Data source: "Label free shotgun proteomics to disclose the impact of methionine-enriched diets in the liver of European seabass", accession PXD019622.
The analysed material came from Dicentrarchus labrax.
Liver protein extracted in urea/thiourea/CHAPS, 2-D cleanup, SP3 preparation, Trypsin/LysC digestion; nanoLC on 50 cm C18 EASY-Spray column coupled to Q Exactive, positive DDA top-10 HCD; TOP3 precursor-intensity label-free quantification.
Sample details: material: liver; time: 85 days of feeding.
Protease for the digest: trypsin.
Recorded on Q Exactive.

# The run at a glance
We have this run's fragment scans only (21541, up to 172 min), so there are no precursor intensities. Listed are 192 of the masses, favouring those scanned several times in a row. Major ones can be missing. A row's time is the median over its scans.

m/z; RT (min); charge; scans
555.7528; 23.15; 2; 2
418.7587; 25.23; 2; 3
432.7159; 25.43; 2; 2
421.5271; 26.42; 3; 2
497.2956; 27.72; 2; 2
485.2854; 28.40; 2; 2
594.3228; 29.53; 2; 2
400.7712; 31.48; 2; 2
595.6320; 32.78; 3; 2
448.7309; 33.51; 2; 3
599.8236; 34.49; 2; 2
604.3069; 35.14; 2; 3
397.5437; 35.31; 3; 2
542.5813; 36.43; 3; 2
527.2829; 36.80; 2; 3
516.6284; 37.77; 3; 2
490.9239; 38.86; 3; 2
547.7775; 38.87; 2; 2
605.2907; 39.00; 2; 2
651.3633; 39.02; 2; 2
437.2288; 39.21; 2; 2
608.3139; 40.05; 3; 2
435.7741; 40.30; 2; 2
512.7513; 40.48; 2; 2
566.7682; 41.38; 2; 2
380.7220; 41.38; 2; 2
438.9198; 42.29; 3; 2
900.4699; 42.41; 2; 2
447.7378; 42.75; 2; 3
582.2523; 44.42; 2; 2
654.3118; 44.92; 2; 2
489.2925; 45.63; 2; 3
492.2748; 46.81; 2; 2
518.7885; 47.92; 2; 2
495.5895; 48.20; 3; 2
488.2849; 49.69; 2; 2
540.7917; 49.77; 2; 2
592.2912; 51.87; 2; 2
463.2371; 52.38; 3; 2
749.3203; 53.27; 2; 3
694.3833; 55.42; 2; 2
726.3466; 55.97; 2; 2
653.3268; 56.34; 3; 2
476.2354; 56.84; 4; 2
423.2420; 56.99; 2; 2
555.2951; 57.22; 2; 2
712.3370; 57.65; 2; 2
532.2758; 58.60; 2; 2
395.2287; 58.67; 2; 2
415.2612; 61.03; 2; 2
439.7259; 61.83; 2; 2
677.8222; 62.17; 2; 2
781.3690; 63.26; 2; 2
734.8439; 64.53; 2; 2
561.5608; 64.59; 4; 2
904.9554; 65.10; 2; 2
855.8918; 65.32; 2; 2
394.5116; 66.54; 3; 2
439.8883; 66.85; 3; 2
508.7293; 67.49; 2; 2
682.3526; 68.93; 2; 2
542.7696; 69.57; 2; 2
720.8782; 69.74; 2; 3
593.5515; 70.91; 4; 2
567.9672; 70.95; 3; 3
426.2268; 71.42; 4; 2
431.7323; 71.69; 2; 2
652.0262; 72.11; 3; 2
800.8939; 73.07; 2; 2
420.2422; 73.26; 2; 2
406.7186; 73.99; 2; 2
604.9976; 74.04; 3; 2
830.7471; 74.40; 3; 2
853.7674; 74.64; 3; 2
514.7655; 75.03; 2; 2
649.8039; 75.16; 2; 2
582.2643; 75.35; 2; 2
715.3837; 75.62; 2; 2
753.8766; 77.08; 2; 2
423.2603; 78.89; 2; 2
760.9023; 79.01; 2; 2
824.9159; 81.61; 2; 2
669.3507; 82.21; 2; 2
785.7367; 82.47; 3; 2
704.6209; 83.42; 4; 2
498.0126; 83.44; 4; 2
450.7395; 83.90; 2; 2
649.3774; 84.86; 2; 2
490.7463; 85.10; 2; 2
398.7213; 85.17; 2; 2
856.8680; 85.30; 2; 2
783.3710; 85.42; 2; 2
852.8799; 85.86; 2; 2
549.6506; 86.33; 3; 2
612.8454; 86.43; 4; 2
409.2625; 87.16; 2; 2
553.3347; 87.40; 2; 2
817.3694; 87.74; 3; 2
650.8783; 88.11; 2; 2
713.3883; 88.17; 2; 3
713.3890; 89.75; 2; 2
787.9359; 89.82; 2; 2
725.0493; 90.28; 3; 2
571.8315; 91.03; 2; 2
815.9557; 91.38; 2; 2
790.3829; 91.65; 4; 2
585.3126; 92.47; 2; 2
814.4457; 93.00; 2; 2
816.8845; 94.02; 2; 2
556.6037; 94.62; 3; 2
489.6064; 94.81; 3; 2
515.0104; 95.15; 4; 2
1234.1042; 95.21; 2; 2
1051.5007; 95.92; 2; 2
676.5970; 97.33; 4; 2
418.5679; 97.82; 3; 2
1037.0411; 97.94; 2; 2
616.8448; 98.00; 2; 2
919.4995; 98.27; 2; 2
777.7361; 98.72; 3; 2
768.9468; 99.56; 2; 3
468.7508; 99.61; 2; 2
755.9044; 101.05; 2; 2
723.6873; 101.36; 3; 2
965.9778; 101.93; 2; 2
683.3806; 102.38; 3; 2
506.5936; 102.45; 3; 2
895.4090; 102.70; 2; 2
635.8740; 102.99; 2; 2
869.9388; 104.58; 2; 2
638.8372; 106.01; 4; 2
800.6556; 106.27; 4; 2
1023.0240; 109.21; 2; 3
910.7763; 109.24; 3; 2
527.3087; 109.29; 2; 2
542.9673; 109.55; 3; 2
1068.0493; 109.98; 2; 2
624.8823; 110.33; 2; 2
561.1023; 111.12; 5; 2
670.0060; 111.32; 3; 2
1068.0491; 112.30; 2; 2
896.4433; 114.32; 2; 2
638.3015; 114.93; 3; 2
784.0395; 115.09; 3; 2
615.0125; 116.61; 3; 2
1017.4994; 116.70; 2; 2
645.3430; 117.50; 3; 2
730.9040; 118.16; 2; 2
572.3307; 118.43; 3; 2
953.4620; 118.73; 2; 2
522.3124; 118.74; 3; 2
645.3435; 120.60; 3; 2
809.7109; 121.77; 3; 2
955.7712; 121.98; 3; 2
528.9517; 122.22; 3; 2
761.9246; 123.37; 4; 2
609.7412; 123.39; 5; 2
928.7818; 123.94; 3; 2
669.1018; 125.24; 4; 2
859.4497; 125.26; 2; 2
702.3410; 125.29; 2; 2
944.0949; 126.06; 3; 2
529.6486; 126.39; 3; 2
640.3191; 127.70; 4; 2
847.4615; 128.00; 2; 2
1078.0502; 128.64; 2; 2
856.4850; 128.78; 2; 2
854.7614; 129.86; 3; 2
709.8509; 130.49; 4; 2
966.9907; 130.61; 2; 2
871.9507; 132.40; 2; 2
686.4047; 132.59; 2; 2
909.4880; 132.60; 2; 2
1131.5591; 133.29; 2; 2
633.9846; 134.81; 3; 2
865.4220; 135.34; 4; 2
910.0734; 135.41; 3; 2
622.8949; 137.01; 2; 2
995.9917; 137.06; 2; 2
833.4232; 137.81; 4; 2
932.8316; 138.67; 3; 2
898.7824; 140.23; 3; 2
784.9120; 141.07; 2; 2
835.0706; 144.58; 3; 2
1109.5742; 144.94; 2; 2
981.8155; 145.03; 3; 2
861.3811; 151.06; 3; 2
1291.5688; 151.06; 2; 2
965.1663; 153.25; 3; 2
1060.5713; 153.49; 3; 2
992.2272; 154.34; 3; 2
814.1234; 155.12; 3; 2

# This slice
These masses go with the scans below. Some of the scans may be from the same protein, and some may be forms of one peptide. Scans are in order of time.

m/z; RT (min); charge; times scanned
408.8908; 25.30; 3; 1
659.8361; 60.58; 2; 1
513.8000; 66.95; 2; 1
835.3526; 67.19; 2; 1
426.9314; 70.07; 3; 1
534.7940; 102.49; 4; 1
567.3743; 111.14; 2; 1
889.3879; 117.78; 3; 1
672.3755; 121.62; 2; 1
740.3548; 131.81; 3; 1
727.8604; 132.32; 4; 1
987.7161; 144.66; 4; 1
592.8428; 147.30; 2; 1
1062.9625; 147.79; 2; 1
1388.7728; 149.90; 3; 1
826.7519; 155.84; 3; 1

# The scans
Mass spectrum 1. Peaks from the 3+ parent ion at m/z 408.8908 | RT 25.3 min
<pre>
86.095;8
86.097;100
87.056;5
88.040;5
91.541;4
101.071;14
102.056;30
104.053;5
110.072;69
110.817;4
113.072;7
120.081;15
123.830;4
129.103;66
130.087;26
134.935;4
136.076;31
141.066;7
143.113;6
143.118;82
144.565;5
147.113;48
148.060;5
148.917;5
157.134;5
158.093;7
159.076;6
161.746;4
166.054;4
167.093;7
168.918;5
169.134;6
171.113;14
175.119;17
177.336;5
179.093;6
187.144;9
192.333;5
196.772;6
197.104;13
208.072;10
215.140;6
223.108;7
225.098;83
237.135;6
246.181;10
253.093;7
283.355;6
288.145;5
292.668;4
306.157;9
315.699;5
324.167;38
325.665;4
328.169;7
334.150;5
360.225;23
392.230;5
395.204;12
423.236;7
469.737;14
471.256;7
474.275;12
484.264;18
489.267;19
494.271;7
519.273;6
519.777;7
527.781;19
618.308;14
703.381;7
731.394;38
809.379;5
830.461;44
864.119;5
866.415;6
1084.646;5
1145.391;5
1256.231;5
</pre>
ID: AVSHVLEEGGVK - 99%
From: Neuronal-specific septin-3 (A0A8P4KMV9)
Identified fragments: 86.10 imm L/I | 225.10 SH internal | 143.12 a2+ | 110.07 imm H | 129.10 y1-H2O+ | 147.11 y1+ | 830.46 y8+ | 324.17 VSH internal | 731.39 y7+ | 102.06 imm E | 130.09 y1-NH3+ | 360.23 y4+ | 489.27 y5+ | 527.78 y10++ | 484.26 y9++ | 171.11 b2+ | 618.31 y6+ | 197.10 SH-CO internal | 395.20 b4+ | 246.18 y2+ | 306.16 VSH-H2O internal | 494.27 b5+ | 471.26 y5-H2O+ | 423.24 VSHV internal | 237.14 HV internal

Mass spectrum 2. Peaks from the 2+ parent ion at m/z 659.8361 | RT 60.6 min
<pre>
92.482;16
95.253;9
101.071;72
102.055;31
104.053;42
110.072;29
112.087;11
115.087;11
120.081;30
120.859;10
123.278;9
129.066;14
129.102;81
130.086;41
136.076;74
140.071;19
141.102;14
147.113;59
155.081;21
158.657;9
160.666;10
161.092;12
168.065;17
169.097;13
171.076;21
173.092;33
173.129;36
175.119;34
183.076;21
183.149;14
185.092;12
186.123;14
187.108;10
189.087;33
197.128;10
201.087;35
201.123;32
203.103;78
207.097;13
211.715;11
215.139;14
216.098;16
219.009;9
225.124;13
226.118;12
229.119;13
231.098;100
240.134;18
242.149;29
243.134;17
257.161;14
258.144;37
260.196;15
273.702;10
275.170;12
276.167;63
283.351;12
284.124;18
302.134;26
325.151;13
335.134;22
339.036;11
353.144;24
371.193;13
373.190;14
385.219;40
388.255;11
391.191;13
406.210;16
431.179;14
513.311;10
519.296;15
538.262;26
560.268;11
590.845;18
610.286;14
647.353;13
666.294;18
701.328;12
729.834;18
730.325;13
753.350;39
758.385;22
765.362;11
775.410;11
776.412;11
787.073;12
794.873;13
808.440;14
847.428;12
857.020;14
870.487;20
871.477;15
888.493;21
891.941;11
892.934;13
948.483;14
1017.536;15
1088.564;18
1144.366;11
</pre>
ID: TEAEIQQMIQK - 99%
From: Uncharacterized protein (LOC127364473, A0A8C4DJU5)
Identified fragments: 231.10 b2+ | 129.10 y1-H2O+ | 203.10 a2+ | 101.07 imm Q | 147.11 y1+ | 104.05 imm M | 130.09 y1-NH3+ | 258.14 y2-NH3+ | 102.06 imm E | 302.13 b3+ | 758.39 y6-NH3+ | 888.49 y7+ | 1088.56 y9+ | 284.12 b3-H2O+ | 519.30 y4+ | 871.48 y7-NH3+ | 1017.54 y8+ | 257.16 y2-H2O+ | 431.18 b4+ | 373.19 QMI internal | 371.19 EIQ internal | 647.35 y5+ | 275.17 y2+ | 776.41 y6+ M+1 | 775.41 y6+ | 388.26 y3+

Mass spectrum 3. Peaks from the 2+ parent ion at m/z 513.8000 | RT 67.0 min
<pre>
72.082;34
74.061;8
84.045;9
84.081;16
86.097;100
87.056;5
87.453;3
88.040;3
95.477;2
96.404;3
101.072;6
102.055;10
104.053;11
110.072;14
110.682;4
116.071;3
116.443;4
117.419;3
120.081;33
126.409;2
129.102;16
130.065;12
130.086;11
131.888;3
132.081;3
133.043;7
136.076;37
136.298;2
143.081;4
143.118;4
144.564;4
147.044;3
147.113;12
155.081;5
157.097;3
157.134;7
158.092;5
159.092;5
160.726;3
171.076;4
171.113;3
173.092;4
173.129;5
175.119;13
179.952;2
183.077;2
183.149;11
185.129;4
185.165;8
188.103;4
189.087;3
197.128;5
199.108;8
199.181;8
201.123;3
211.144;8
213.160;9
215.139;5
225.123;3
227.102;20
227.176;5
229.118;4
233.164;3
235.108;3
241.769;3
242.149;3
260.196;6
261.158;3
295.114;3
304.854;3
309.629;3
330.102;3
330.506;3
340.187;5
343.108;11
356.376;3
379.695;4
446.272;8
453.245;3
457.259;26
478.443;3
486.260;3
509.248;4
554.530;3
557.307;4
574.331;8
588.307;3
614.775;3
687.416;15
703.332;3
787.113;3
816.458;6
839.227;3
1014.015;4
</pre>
ID: LPELQSALR - 99%
From: V-type proton ATPase subunit a (tcirg1b, A0A8C4GK79)
Identified fragments: 86.10 imm L/I | 457.26 y8++ | 687.42 y6+ | 175.12 y1+ | 183.15 a2+ | 102.06 imm E | 84.05 imm E-H2O | 446.27 y4+ | 211.14 b2+ | 574.33 y5+ | 816.46 y7+ | 101.07 imm Q | 340.19 b3+ | 158.09 y1-NH3+ | 557.31 y5-NH3+

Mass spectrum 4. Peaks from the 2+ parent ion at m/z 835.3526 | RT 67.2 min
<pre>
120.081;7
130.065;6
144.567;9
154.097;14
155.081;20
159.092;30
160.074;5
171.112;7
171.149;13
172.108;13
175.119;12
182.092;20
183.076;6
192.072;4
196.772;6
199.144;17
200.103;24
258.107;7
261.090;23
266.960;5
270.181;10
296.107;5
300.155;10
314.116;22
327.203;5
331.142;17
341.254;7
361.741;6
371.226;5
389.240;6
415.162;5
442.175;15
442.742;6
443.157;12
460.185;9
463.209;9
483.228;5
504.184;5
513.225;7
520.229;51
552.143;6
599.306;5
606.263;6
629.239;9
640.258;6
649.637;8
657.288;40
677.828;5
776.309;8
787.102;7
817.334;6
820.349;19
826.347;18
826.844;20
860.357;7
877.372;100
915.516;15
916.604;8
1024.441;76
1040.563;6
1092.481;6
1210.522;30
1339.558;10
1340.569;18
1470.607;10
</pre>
ID: QAMEWFGYHGGAC[+57.0215]R - 99%
From: 4-hydroxy-2-oxoglutarate aldolase, mitochondrial (hoga1, A0A8C4DU53)
Identified fragments: 877.37 y8+ | 1024.44 y9+ | 520.23 y5+ | 657.29 y6+ | 159.09 imm W | 1210.52 y10+ | 200.10 b2+ | 261.09 ME internal | 314.12 b3-NH3+ | 826.84 precursor-NH3++ | 182.09 b2-H2O+ | 820.35 y7+ | 826.35 precursor-H2O++ | 331.14 b3+ | 442.18 b4-H2O+ | 172.11 a2+ | 443.16 b4-NH3+ | 175.12 y1+ | 1339.56 y11+ | 1470.61 y12+ | 629.24 b5-NH3+ | 460.19 b4+ | 463.21 y4+ | 776.31 b6-NH3+ | 120.08 imm F | 640.26 y6-NH3+ | 183.08 b2-NH3+

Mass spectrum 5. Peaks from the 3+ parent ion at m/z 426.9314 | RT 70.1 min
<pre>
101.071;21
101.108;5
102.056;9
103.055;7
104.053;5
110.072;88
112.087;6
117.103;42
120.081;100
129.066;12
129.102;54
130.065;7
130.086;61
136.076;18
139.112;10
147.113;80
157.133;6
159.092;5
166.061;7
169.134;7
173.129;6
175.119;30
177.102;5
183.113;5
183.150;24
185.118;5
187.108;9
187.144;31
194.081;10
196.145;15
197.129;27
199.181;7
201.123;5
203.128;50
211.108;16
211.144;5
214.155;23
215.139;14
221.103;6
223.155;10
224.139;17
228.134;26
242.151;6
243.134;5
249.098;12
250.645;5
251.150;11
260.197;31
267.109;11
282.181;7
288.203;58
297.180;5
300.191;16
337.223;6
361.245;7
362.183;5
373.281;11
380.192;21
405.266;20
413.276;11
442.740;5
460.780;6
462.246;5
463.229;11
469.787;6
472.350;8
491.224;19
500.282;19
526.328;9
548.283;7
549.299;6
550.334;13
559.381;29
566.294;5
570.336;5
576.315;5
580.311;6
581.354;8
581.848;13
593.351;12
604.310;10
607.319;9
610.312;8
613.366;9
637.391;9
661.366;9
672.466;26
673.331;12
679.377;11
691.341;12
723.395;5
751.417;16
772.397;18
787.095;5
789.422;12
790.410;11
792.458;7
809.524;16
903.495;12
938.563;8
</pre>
ID: VQIEHISVLIK - 99%
From: 26S proteasome non-ATPase regulatory subunit 11 (PSMD11, E6ZI09)
Identified fragments: 110.07 imm H | 147.11 y1+ | 130.09 y1-NH3+ | 129.10 y1-H2O+ | 187.14 y3++ | 260.20 y2+ | 559.38 y5+ | 228.13 b2+ | 672.47 y6+ | 101.07 imm Q | 380.19 IEH internal | 405.27 y7++ | 300.19 ISV internal | 211.11 b2-NH3+ | 809.52 y7+ | 581.85 y10-NH3++ | 789.42 b7-H2O+ | 373.28 y3+ | 413.28 ISVL internal | 790.41 b7-NH3+ | 607.32 b5+ | 526.33 y9++ | 102.06 imm E | 938.56 y8+ | 472.35 y4+ | 581.35 y10-H2O++ | 282.18 ISV-H2O internal | 460.78 y8-H2O++ | 469.79 y8++ | 101.11 imm K | 362.18 IEH-H2O internal

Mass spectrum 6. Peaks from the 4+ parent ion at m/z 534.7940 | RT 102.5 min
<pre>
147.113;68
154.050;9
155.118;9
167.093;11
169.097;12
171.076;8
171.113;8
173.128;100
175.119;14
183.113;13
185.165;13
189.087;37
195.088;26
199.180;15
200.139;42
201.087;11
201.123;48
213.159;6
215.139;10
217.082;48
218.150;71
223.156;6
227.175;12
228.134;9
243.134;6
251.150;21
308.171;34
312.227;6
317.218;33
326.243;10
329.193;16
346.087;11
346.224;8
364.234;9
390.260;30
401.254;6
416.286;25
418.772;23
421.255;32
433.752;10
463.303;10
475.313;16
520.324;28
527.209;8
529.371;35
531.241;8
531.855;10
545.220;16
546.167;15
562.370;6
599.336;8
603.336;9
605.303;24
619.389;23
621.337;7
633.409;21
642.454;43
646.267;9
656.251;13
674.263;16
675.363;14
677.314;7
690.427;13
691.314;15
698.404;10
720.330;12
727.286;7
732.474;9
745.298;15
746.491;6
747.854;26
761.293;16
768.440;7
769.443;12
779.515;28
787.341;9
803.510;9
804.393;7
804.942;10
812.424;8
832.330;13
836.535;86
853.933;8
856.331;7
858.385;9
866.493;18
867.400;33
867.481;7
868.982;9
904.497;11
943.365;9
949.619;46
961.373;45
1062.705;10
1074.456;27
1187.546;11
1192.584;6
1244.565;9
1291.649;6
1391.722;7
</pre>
ID: no reliable match

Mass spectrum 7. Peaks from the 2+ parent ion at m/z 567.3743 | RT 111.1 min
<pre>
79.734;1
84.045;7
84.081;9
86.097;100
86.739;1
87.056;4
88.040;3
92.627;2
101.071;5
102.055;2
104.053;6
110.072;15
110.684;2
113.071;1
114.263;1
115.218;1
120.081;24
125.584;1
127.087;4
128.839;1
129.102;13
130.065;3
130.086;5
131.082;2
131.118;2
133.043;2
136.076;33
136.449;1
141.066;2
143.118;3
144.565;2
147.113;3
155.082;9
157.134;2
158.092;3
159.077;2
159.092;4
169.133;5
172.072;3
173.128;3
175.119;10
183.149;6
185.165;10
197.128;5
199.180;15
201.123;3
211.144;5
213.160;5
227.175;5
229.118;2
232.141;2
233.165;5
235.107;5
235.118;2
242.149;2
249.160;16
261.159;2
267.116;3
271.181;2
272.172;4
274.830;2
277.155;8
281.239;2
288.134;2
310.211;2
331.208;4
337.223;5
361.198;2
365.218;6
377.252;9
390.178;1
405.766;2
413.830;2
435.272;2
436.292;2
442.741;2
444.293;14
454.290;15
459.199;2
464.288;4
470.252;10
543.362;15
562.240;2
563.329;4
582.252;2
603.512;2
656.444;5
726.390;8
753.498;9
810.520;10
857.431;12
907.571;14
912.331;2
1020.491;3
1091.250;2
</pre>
ID: ILPGPLVLVGR - 99%
From: Cytosolic endo-beta-N-acetylglucosaminidase (engase, A0A8C4IRS7)
Identified fragments: 86.10 imm L/I | 543.36 y5+ | 199.18 a2+ | 454.29 y9++ | 444.29 y4+ | 907.57 y9+ | 175.12 y1+ | 810.52 y8+ | 753.50 y7+ | 377.25 y7++ | 365.22 LPGP internal | 656.44 y6+ | 227.18 b2+ | 331.21 y3+ | 464.29 PGPLV internal | 158.09 y1-NH3+ | 405.77 y8++ | 232.14 y2+ | 310.21 PLV internal

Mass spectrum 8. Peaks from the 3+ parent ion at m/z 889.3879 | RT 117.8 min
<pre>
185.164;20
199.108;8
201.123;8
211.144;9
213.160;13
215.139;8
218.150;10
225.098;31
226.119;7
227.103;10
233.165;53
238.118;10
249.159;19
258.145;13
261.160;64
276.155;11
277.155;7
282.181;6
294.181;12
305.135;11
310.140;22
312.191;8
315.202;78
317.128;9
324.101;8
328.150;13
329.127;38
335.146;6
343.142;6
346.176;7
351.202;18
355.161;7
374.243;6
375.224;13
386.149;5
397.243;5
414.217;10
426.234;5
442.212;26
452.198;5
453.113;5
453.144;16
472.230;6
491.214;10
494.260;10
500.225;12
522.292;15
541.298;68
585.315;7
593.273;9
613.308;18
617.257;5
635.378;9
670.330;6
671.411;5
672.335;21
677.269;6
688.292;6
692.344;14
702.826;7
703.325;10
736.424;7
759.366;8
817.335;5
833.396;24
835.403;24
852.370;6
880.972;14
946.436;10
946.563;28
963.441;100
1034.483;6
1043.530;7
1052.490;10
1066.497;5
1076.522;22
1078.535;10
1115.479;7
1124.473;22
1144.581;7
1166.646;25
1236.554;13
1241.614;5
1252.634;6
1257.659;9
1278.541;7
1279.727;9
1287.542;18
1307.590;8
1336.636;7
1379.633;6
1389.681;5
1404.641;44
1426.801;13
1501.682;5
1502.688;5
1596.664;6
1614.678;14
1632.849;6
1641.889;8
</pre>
ID: VLYC[+57.0215]GVC[+57.0215]SLPTEYC[+57.0215]EYMPEPAK - 90%
From: Density-regulated protein (denr, A0A8P4KLF0)
Identified fragments: 315.20 y3+ | 541.30 y5+ | 835.40 y7+ | 310.14 PTE-H2O internal | 1124.47 y9+ | 672.34 y6+ | 185.16 a2+ | 1287.54 y10+ | 453.14 EYC[+57.0215] internal | 692.34 b6+ | 1614.68 y13+ | 213.16 b2+ | 328.15 PTE internal | 294.18 LPT-H2O internal | 946.44 y8-H2O+ | 491.21 PTEY internal | 1052.49 b9+ | 218.15 y2+ | 593.27 b5+ | 317.13 C[+57.0215]GV internal | 201.12 y2-NH3+ | 312.19 LPT internal | 1034.48 b9-H2O+ | 1596.66 y13-H2O+ | 852.37 b7+ | 1379.63 b12+ | 426.23 y4-H2O+

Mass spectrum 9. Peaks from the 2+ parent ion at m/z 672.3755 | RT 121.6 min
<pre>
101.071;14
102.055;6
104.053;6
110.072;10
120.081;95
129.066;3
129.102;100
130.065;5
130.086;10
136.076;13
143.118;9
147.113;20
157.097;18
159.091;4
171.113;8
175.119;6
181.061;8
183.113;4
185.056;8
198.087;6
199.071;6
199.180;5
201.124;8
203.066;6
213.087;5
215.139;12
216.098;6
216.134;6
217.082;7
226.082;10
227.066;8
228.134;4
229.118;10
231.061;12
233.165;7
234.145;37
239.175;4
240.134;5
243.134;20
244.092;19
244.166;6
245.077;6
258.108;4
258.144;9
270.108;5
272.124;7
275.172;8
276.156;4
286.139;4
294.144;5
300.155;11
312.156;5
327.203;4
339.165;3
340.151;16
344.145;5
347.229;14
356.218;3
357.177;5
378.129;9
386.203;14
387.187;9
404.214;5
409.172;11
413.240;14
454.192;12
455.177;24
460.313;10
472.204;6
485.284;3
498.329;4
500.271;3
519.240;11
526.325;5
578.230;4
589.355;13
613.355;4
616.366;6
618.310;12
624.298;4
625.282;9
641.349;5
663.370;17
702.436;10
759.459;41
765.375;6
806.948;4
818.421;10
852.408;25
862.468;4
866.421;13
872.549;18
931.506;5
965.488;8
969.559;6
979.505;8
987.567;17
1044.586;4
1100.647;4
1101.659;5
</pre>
ID: QDLDLGLELISK - 99%
From: Mitochondrial import receptor subunit TOM70 (A0A8C4GQS6)
Identified fragments: 129.10 y1-H2O+ | 759.46 y7+ | 234.15 y2+ | 455.18 b4-NH3+ | 147.11 y1+ | 244.09 b2+ | 872.55 y8+ | 663.37 precursor-H2O++ | 987.57 y9+ | 340.15 b3-NH3+ | 413.24 LGLE internal | 347.23 y3+ | 101.07 a1+ | 589.36 y5+ | 866.42 b8-H2O+ | 454.19 b4-H2O+ | 300.16 GLE internal | 130.09 y1-NH3+ | 460.31 y4+ | 226.08 b2-H2O+ | 702.44 y6+ | 625.28 b6-NH3+ | 979.51 b9-H2O+ | 227.07 b2-NH3+ | 472.20 b4+ | 969.56 y9-H2O+ | 216.10 a2+ | 216.13 y2-H2O+ | 102.06 imm E | 344.15 DLD internal | 357.18 b3+ | 1101.66 y10+ M+1 | 624.30 b6-H2O+ | 1100.65 y10+ | 286.14 DLG internal | 356.22 LEL internal | 485.28 y9-H2O++ | 339.17 b3-H2O+
Apparently also in the isolation window: DDFLSFVDEQK, charge 2, m/z 671.81; its peaks: 231.06 b2+ | 275.17 y2+ | 378.13 b3+ | 404.21 y3+ | 519.24 y4+ | 618.31 y5+ | 765.38 y6+ | 852.41 y7+ | 965.49 y8+

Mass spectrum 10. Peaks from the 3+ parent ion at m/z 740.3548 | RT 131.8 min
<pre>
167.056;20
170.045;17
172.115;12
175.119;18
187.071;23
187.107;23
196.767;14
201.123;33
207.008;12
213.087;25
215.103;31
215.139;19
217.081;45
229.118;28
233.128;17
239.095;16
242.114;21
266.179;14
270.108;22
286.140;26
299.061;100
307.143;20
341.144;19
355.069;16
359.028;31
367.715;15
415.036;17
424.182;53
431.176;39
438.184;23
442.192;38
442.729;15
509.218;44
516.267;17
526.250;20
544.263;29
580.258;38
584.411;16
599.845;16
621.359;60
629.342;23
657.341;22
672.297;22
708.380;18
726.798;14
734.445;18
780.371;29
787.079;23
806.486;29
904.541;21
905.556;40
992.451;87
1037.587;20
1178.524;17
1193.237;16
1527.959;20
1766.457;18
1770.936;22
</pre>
ID: SEVDIIVADVGEPDSLAAMC[+57.0215]K - 99%
From: Saccharopine dehydrogenase-like oxidoreductase (LOC127351551, A0A8C4GH44)
Identified fragments: 992.45 y9+ | 217.08 b2+ | 509.22 y4+ | 431.18 b4+ | 580.26 y5+ | 544.26 b5+ | 780.37 y7+ | 286.14 VAD internal | 438.18 y3+ | 657.34 b6+ | 307.14 y2+ | 526.25 b5-H2O+ | 516.27 a5+ | 1178.52 y11+

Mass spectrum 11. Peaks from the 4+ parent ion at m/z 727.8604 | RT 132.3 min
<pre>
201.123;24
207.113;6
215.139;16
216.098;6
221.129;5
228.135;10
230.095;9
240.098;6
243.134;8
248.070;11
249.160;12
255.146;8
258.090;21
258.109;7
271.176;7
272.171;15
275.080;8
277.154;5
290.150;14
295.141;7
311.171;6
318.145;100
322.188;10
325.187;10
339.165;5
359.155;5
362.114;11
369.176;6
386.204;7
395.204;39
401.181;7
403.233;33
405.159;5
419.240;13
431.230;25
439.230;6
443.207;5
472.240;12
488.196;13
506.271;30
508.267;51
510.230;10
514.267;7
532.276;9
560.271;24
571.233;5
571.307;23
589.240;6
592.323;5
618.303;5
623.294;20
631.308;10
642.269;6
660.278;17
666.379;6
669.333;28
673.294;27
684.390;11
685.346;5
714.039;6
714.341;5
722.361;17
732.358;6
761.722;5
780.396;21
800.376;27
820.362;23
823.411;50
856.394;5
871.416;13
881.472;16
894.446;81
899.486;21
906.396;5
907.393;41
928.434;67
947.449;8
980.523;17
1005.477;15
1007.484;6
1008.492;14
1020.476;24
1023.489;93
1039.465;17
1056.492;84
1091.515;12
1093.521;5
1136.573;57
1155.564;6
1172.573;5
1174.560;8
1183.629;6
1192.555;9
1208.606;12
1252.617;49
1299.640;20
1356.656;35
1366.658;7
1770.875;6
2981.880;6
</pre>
ID: no confident match

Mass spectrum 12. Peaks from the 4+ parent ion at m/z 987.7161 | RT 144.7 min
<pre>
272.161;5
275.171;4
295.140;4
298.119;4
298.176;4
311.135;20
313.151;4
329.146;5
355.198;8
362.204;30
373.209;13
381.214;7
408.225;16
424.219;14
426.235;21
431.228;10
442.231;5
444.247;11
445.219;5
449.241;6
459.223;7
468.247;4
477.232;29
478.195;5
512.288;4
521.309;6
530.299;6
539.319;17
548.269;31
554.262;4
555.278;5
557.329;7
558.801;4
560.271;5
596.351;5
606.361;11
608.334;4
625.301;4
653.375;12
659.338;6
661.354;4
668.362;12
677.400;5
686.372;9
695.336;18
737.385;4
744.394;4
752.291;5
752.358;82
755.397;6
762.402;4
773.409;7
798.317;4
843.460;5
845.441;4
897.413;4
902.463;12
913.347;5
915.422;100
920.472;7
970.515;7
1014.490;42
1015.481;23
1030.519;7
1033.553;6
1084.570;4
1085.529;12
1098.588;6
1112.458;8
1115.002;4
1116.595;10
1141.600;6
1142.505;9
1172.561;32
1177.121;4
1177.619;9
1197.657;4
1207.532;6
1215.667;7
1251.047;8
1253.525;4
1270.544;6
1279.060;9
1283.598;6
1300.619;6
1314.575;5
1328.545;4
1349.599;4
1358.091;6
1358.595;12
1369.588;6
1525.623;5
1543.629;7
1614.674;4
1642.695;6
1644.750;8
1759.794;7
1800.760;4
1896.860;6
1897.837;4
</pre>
ID: GTLTALESFLTVSAGSEGGC[+57.0215]IHDGTWQSAVYGFADSQK - 99%
From: Saccharopine dehydrogenase-like oxidoreductase (LOC127351551, A0A8C4GH44)
Identified fragments: 915.42 y8+ | 752.36 y7+ | 1014.49 y9+ | 1172.56 y11+ | 548.27 y5+ | 362.20 y3+ | 477.23 y4+ | 426.24 b5-H2O+ | 695.34 y6+ | 539.32 b6-H2O+ | 373.21 b4+ | 668.36 b7-H2O+ | 1085.53 y10+ | 902.46 b9-H2O+ | 1358.60 y26++ M+1 | 444.25 b5+ | 1116.60 b11-H2O+ | 1142.51 y21++ | 686.37 b7+ | 1279.06 y24++ | 355.20 b4-H2O+ | 459.22 y4-H2O+ | 1215.67 b12-H2O+ | 1759.79 y16+ | 557.33 b6+ | 773.41 b8+ | 920.47 b9+ | 755.40 b8-H2O+ | 1270.54 y24-NH3++ | 1358.09 y26++ | 1033.55 b10+ | 449.24 SFLT internal | 1283.60 y12-NH3+ | 1300.62 y12+ | 1896.86 y17+ | 1314.58 y25++ | 272.16 b3+ | 897.41 y8-H2O+ | 275.17 y2+

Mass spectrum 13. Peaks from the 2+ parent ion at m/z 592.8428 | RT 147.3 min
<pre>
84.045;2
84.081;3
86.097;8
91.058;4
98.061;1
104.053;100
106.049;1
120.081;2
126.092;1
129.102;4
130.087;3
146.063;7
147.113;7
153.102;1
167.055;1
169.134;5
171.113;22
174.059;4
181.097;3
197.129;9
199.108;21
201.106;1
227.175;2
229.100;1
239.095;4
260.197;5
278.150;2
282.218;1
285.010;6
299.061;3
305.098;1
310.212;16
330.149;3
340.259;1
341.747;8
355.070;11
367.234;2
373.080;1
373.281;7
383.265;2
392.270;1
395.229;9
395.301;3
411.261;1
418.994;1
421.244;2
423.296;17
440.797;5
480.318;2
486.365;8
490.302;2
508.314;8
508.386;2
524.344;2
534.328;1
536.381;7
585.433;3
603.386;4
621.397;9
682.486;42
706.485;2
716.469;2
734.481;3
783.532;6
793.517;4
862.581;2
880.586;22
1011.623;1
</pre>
ID: [+42.0106]-MMPTPVILLK - 99%
From: T-complex protein 1 subunit eta (cct7, A0A8P4K0K2)
Identified fragments: 104.05 imm M | 682.49 y6+ | 171.11 PT-CO internal | 880.59 y8+ | 199.11 PT internal | 423.30 PVIL internal | 310.21 PVI internal | 621.40 PTPVIL internal | 395.23 PTPV internal | 197.13 PV internal | 341.75 y6++ | 486.37 y4+ | 508.31 PTPVI internal | 86.10 imm L/I | 536.38 PVILL internal | 147.11 y1+ | 373.28 y3+ | 146.06 a1+ | 783.53 y7+ | 169.13 PV-CO internal | 440.80 y8++ | 260.20 y2+ | 129.10 y1-H2O+ | 174.06 b1+ | 181.10 PT-H2O internal | 130.09 y1-NH3+ | 330.15 MPT internal | 84.08 imm K-NH3 | 585.43 y5+ | 862.58 y8-H2O+ | 383.27 y7-H2O++ | 227.18 IL internal | 392.27 y7++ | 305.10 b2+ | 411.26 TPVI internal | 1011.62 y9+ | 201.11 MP-CO internal | 340.26 ILL internal | 229.10 MP internal

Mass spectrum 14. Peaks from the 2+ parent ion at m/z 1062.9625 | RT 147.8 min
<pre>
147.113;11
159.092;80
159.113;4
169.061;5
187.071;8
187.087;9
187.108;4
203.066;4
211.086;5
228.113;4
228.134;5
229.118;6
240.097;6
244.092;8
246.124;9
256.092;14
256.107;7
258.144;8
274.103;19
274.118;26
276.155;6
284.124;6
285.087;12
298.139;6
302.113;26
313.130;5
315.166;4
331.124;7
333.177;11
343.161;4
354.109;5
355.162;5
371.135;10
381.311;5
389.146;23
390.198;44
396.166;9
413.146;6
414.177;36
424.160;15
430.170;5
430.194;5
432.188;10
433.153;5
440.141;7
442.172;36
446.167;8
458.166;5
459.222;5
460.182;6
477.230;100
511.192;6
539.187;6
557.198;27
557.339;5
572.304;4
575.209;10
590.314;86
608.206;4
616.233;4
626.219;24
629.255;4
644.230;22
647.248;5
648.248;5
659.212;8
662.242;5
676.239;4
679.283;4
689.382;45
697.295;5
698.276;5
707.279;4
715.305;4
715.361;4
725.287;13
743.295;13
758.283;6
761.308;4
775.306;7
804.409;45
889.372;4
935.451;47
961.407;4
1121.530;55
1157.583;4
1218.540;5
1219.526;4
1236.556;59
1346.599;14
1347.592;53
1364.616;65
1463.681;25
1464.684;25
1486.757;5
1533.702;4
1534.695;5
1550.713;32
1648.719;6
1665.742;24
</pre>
ID: EGSWDSVQDWMDVLSGGEK - 99%
From: ATP-binding cassette sub-family D member 3 (abcd3a, A0A8C4HLA8)
Identified fragments: 477.23 y5+ | 590.31 y6+ | 159.09 imm W | 1364.62 y12+ | 1236.56 y11+ | 1121.53 y10+ | 1347.59 y12-NH3+ | 935.45 y9+ | 689.38 y7+ | 804.41 y8+ | 390.20 y4+ | 442.17 b4-H2O+ | 1550.71 y14+ | 557.20 b5-H2O+ | 302.11 WD internal | 274.12 SW internal | 1464.68 y13+ M+1 | 1463.68 y13+ | 1665.74 y15+ | 389.15 SWD internal | 644.23 b6-H2O+ | 274.10 b3+ | 1346.60 y12-H2O+ | 256.09 b3-H2O+ | 743.30 b7-H2O+ | 333.18 y3+ | 147.11 y1+ | 575.21 b5+ | 371.14 SWD-H2O internal | 432.19 a4+ | 246.12 SW-CO internal | 446.17 GSWD internal | 244.09 QD internal | 258.14 y2-H2O+ | 187.07 b2+ | 256.11 SW-H2O internal | 331.12 SGGE internal | 460.18 b4+ | 276.16 y2+ | 459.22 y5-H2O+ | 433.15 DWM internal | 169.06 b2-H2O+ | 430.19 DSVQ internal | 430.17 QDW internal | 1218.54 y11-H2O+ | 228.13 VQ internal | 662.24 b6+ | 203.07 DS internal | 572.30 y6-H2O+ | 343.16 VQD internal | 889.37 b8+ | 159.11 SV-CO internal | 315.17 y3-H2O+ | 761.31 b7+ | 1219.53 y11-NH3+ | 187.11 SV internal

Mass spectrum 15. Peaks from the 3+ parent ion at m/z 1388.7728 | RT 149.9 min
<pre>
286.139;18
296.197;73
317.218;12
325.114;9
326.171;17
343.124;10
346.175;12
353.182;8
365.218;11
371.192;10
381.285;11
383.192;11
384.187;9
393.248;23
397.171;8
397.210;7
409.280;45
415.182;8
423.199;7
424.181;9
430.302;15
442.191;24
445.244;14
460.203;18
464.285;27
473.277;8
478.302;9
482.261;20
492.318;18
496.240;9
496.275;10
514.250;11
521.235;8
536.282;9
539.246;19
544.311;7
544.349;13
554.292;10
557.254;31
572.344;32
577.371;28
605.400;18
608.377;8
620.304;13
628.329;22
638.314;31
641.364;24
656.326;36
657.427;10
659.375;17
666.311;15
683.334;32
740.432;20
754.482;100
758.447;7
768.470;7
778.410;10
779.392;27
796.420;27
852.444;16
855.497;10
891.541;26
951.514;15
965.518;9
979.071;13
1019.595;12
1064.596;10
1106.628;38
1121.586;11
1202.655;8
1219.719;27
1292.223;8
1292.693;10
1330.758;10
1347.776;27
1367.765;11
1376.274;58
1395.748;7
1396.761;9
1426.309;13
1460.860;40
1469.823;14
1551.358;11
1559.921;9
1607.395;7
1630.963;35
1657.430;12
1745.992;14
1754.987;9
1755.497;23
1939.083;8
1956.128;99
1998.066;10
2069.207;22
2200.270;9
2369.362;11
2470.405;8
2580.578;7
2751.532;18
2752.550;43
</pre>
ID: VADSSPVPVVLYSVPANTGLELPLDAVLQLSQHPNILGLK - 99%
From: 4-hydroxy-2-oxoglutarate aldolase, mitochondrial (hoga1, A0A8C4DU53)
Identified fragments: 754.48 y7+ | 1956.13 y18+ | 296.20 VPV internal | 1376.27 y26++ | 409.28 PVVL internal | 2752.55 y26+ M+1 | 1460.86 y13+ | 1106.63 y10+ | 656.33 b7+ | 1630.96 y15+ | 572.34 PVVLY internal | 638.31 b7-H2O+ | 557.25 b6+ | 1347.78 y12+ | 1219.72 y11+ | 891.54 y8+ | 442.19 b5-H2O+ | 393.25 PVPV internal | 1755.50 y33++ M+1 | 628.33 a7+ | 2069.21 y19+ | 539.25 b6-H2O+ | 460.20 b5+ | 286.14 b3+ | 2751.53 y26+ | 605.40 PVPVVL internal | 492.32 PVPVV internal | 326.17 PLD internal | 659.38 PVVLYS internal | 852.44 b9+ | 430.30 y4+ | 951.51 b10+ | 1745.99 y16+ | 317.22 y3+ | 1019.60 y9+ | 1367.77 y26-NH3++ | 554.29 PANTGL internal | 1064.60 b11+ | 371.19 SSPV internal | 1330.76 y12-NH3+ | 496.28 PLDAV internal | 657.43 y6+ | 1396.76 b14-H2O+ M+1 | 384.19 PANT internal | 1754.99 y33++ | 1559.92 y14+ | 1939.08 y18-NH3+ | 608.38 PNILGL internal | 1292.22 y24++ | 397.21 PLDA internal | 1395.75 b14-H2O+ | 1607.40 y30++

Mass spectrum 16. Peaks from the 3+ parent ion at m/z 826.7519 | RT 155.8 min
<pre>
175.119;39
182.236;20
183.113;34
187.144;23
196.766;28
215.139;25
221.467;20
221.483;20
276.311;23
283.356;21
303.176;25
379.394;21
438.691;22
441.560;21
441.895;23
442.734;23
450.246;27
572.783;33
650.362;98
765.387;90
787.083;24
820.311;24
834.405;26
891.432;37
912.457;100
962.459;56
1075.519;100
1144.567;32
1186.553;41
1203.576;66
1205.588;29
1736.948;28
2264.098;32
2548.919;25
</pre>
ID: IPFFDDVGAVTLQYFDSLFQR - 99%
From: SCY1 like pseudokinase 2 (scyl2, A0A8P4KAL4)
Identified fragments: 1075.52 y8+ | 912.46 y7+ | 650.36 y5+ | 765.39 y6+ | 1203.58 y9+ | 962.46 b9+ | 1186.55 y9-NH3+ | 175.12 y1+ | 891.43 b8+ | 1144.57 b11-H2O+ | 450.25 y3+ | 834.41 b7+ | 303.18 y2+ | 215.14 TL internal | 187.14 TL-CO internal

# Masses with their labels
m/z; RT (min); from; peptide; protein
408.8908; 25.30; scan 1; AVSHVLEEGGVK; Neuronal-specific septin-3 (A0A8P4KMV9)
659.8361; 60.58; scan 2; TEAEIQQMIQK; Uncharacterized protein (A0A8C4DJU5)
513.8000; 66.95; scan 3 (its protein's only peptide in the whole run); LPELQSALR; tcirg1b (rests on one peptide)
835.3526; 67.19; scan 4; QAMEWFGYHGGAC[+57.0215]R; hoga1
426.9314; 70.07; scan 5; VQIEHISVLIK; PSMD11
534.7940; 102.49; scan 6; unlabelled; -
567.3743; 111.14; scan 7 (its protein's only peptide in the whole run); ILPGPLVLVGR; engase (rests on one peptide)
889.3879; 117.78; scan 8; VLYC[+57.0215]GVC[+57.0215]SLPTEYC[+57.0215]EYMPEPAK; denr
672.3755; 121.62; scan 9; QDLDLGLELISK; Mitochondrial import receptor subunit TOM70 (A0A8C4GQS6)
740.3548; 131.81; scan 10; SEVDIIVADVGEPDSLAAMC[+57.0215]K; Saccharopine dehydrogenase-like oxidoreductase (A0A8C4GH44)
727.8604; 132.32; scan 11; unlabelled; -
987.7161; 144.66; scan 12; GTLTALESFLTVSAGSEGGC[+57.0215]IHDGTWQSAVYGFADSQK; Saccharopine dehydrogenase-like oxidoreductase (A0A8C4GH44)
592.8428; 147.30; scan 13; [+42.0106]-MMPTPVILLK; cct7
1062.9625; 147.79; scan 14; EGSWDSVQDWMDVLSGGEK; abcd3a
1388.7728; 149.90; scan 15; VADSSPVPVVLYSVPANTGLELPLDAVLQLSQHPNILGLK; hoga1
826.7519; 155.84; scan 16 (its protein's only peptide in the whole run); IPFFDDVGAVTLQYFDSLFQR; scyl2 (rests on one peptide)

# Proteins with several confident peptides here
- Scans 4 and 15: 2 peptides of 4-hydroxy-2-oxoglutarate aldolase, mitochondrial (hoga1, A0A8C4DU53). These scans cover residues 158-197 and 291-304 of its 328 residues.
- Scans 10 and 12: 2 peptides of Saccharopine dehydrogenase-like oxidoreductase (LOC127351551, A0A8C4GH44). These scans cover residues 73-93 and 175-212 of its 427 residues.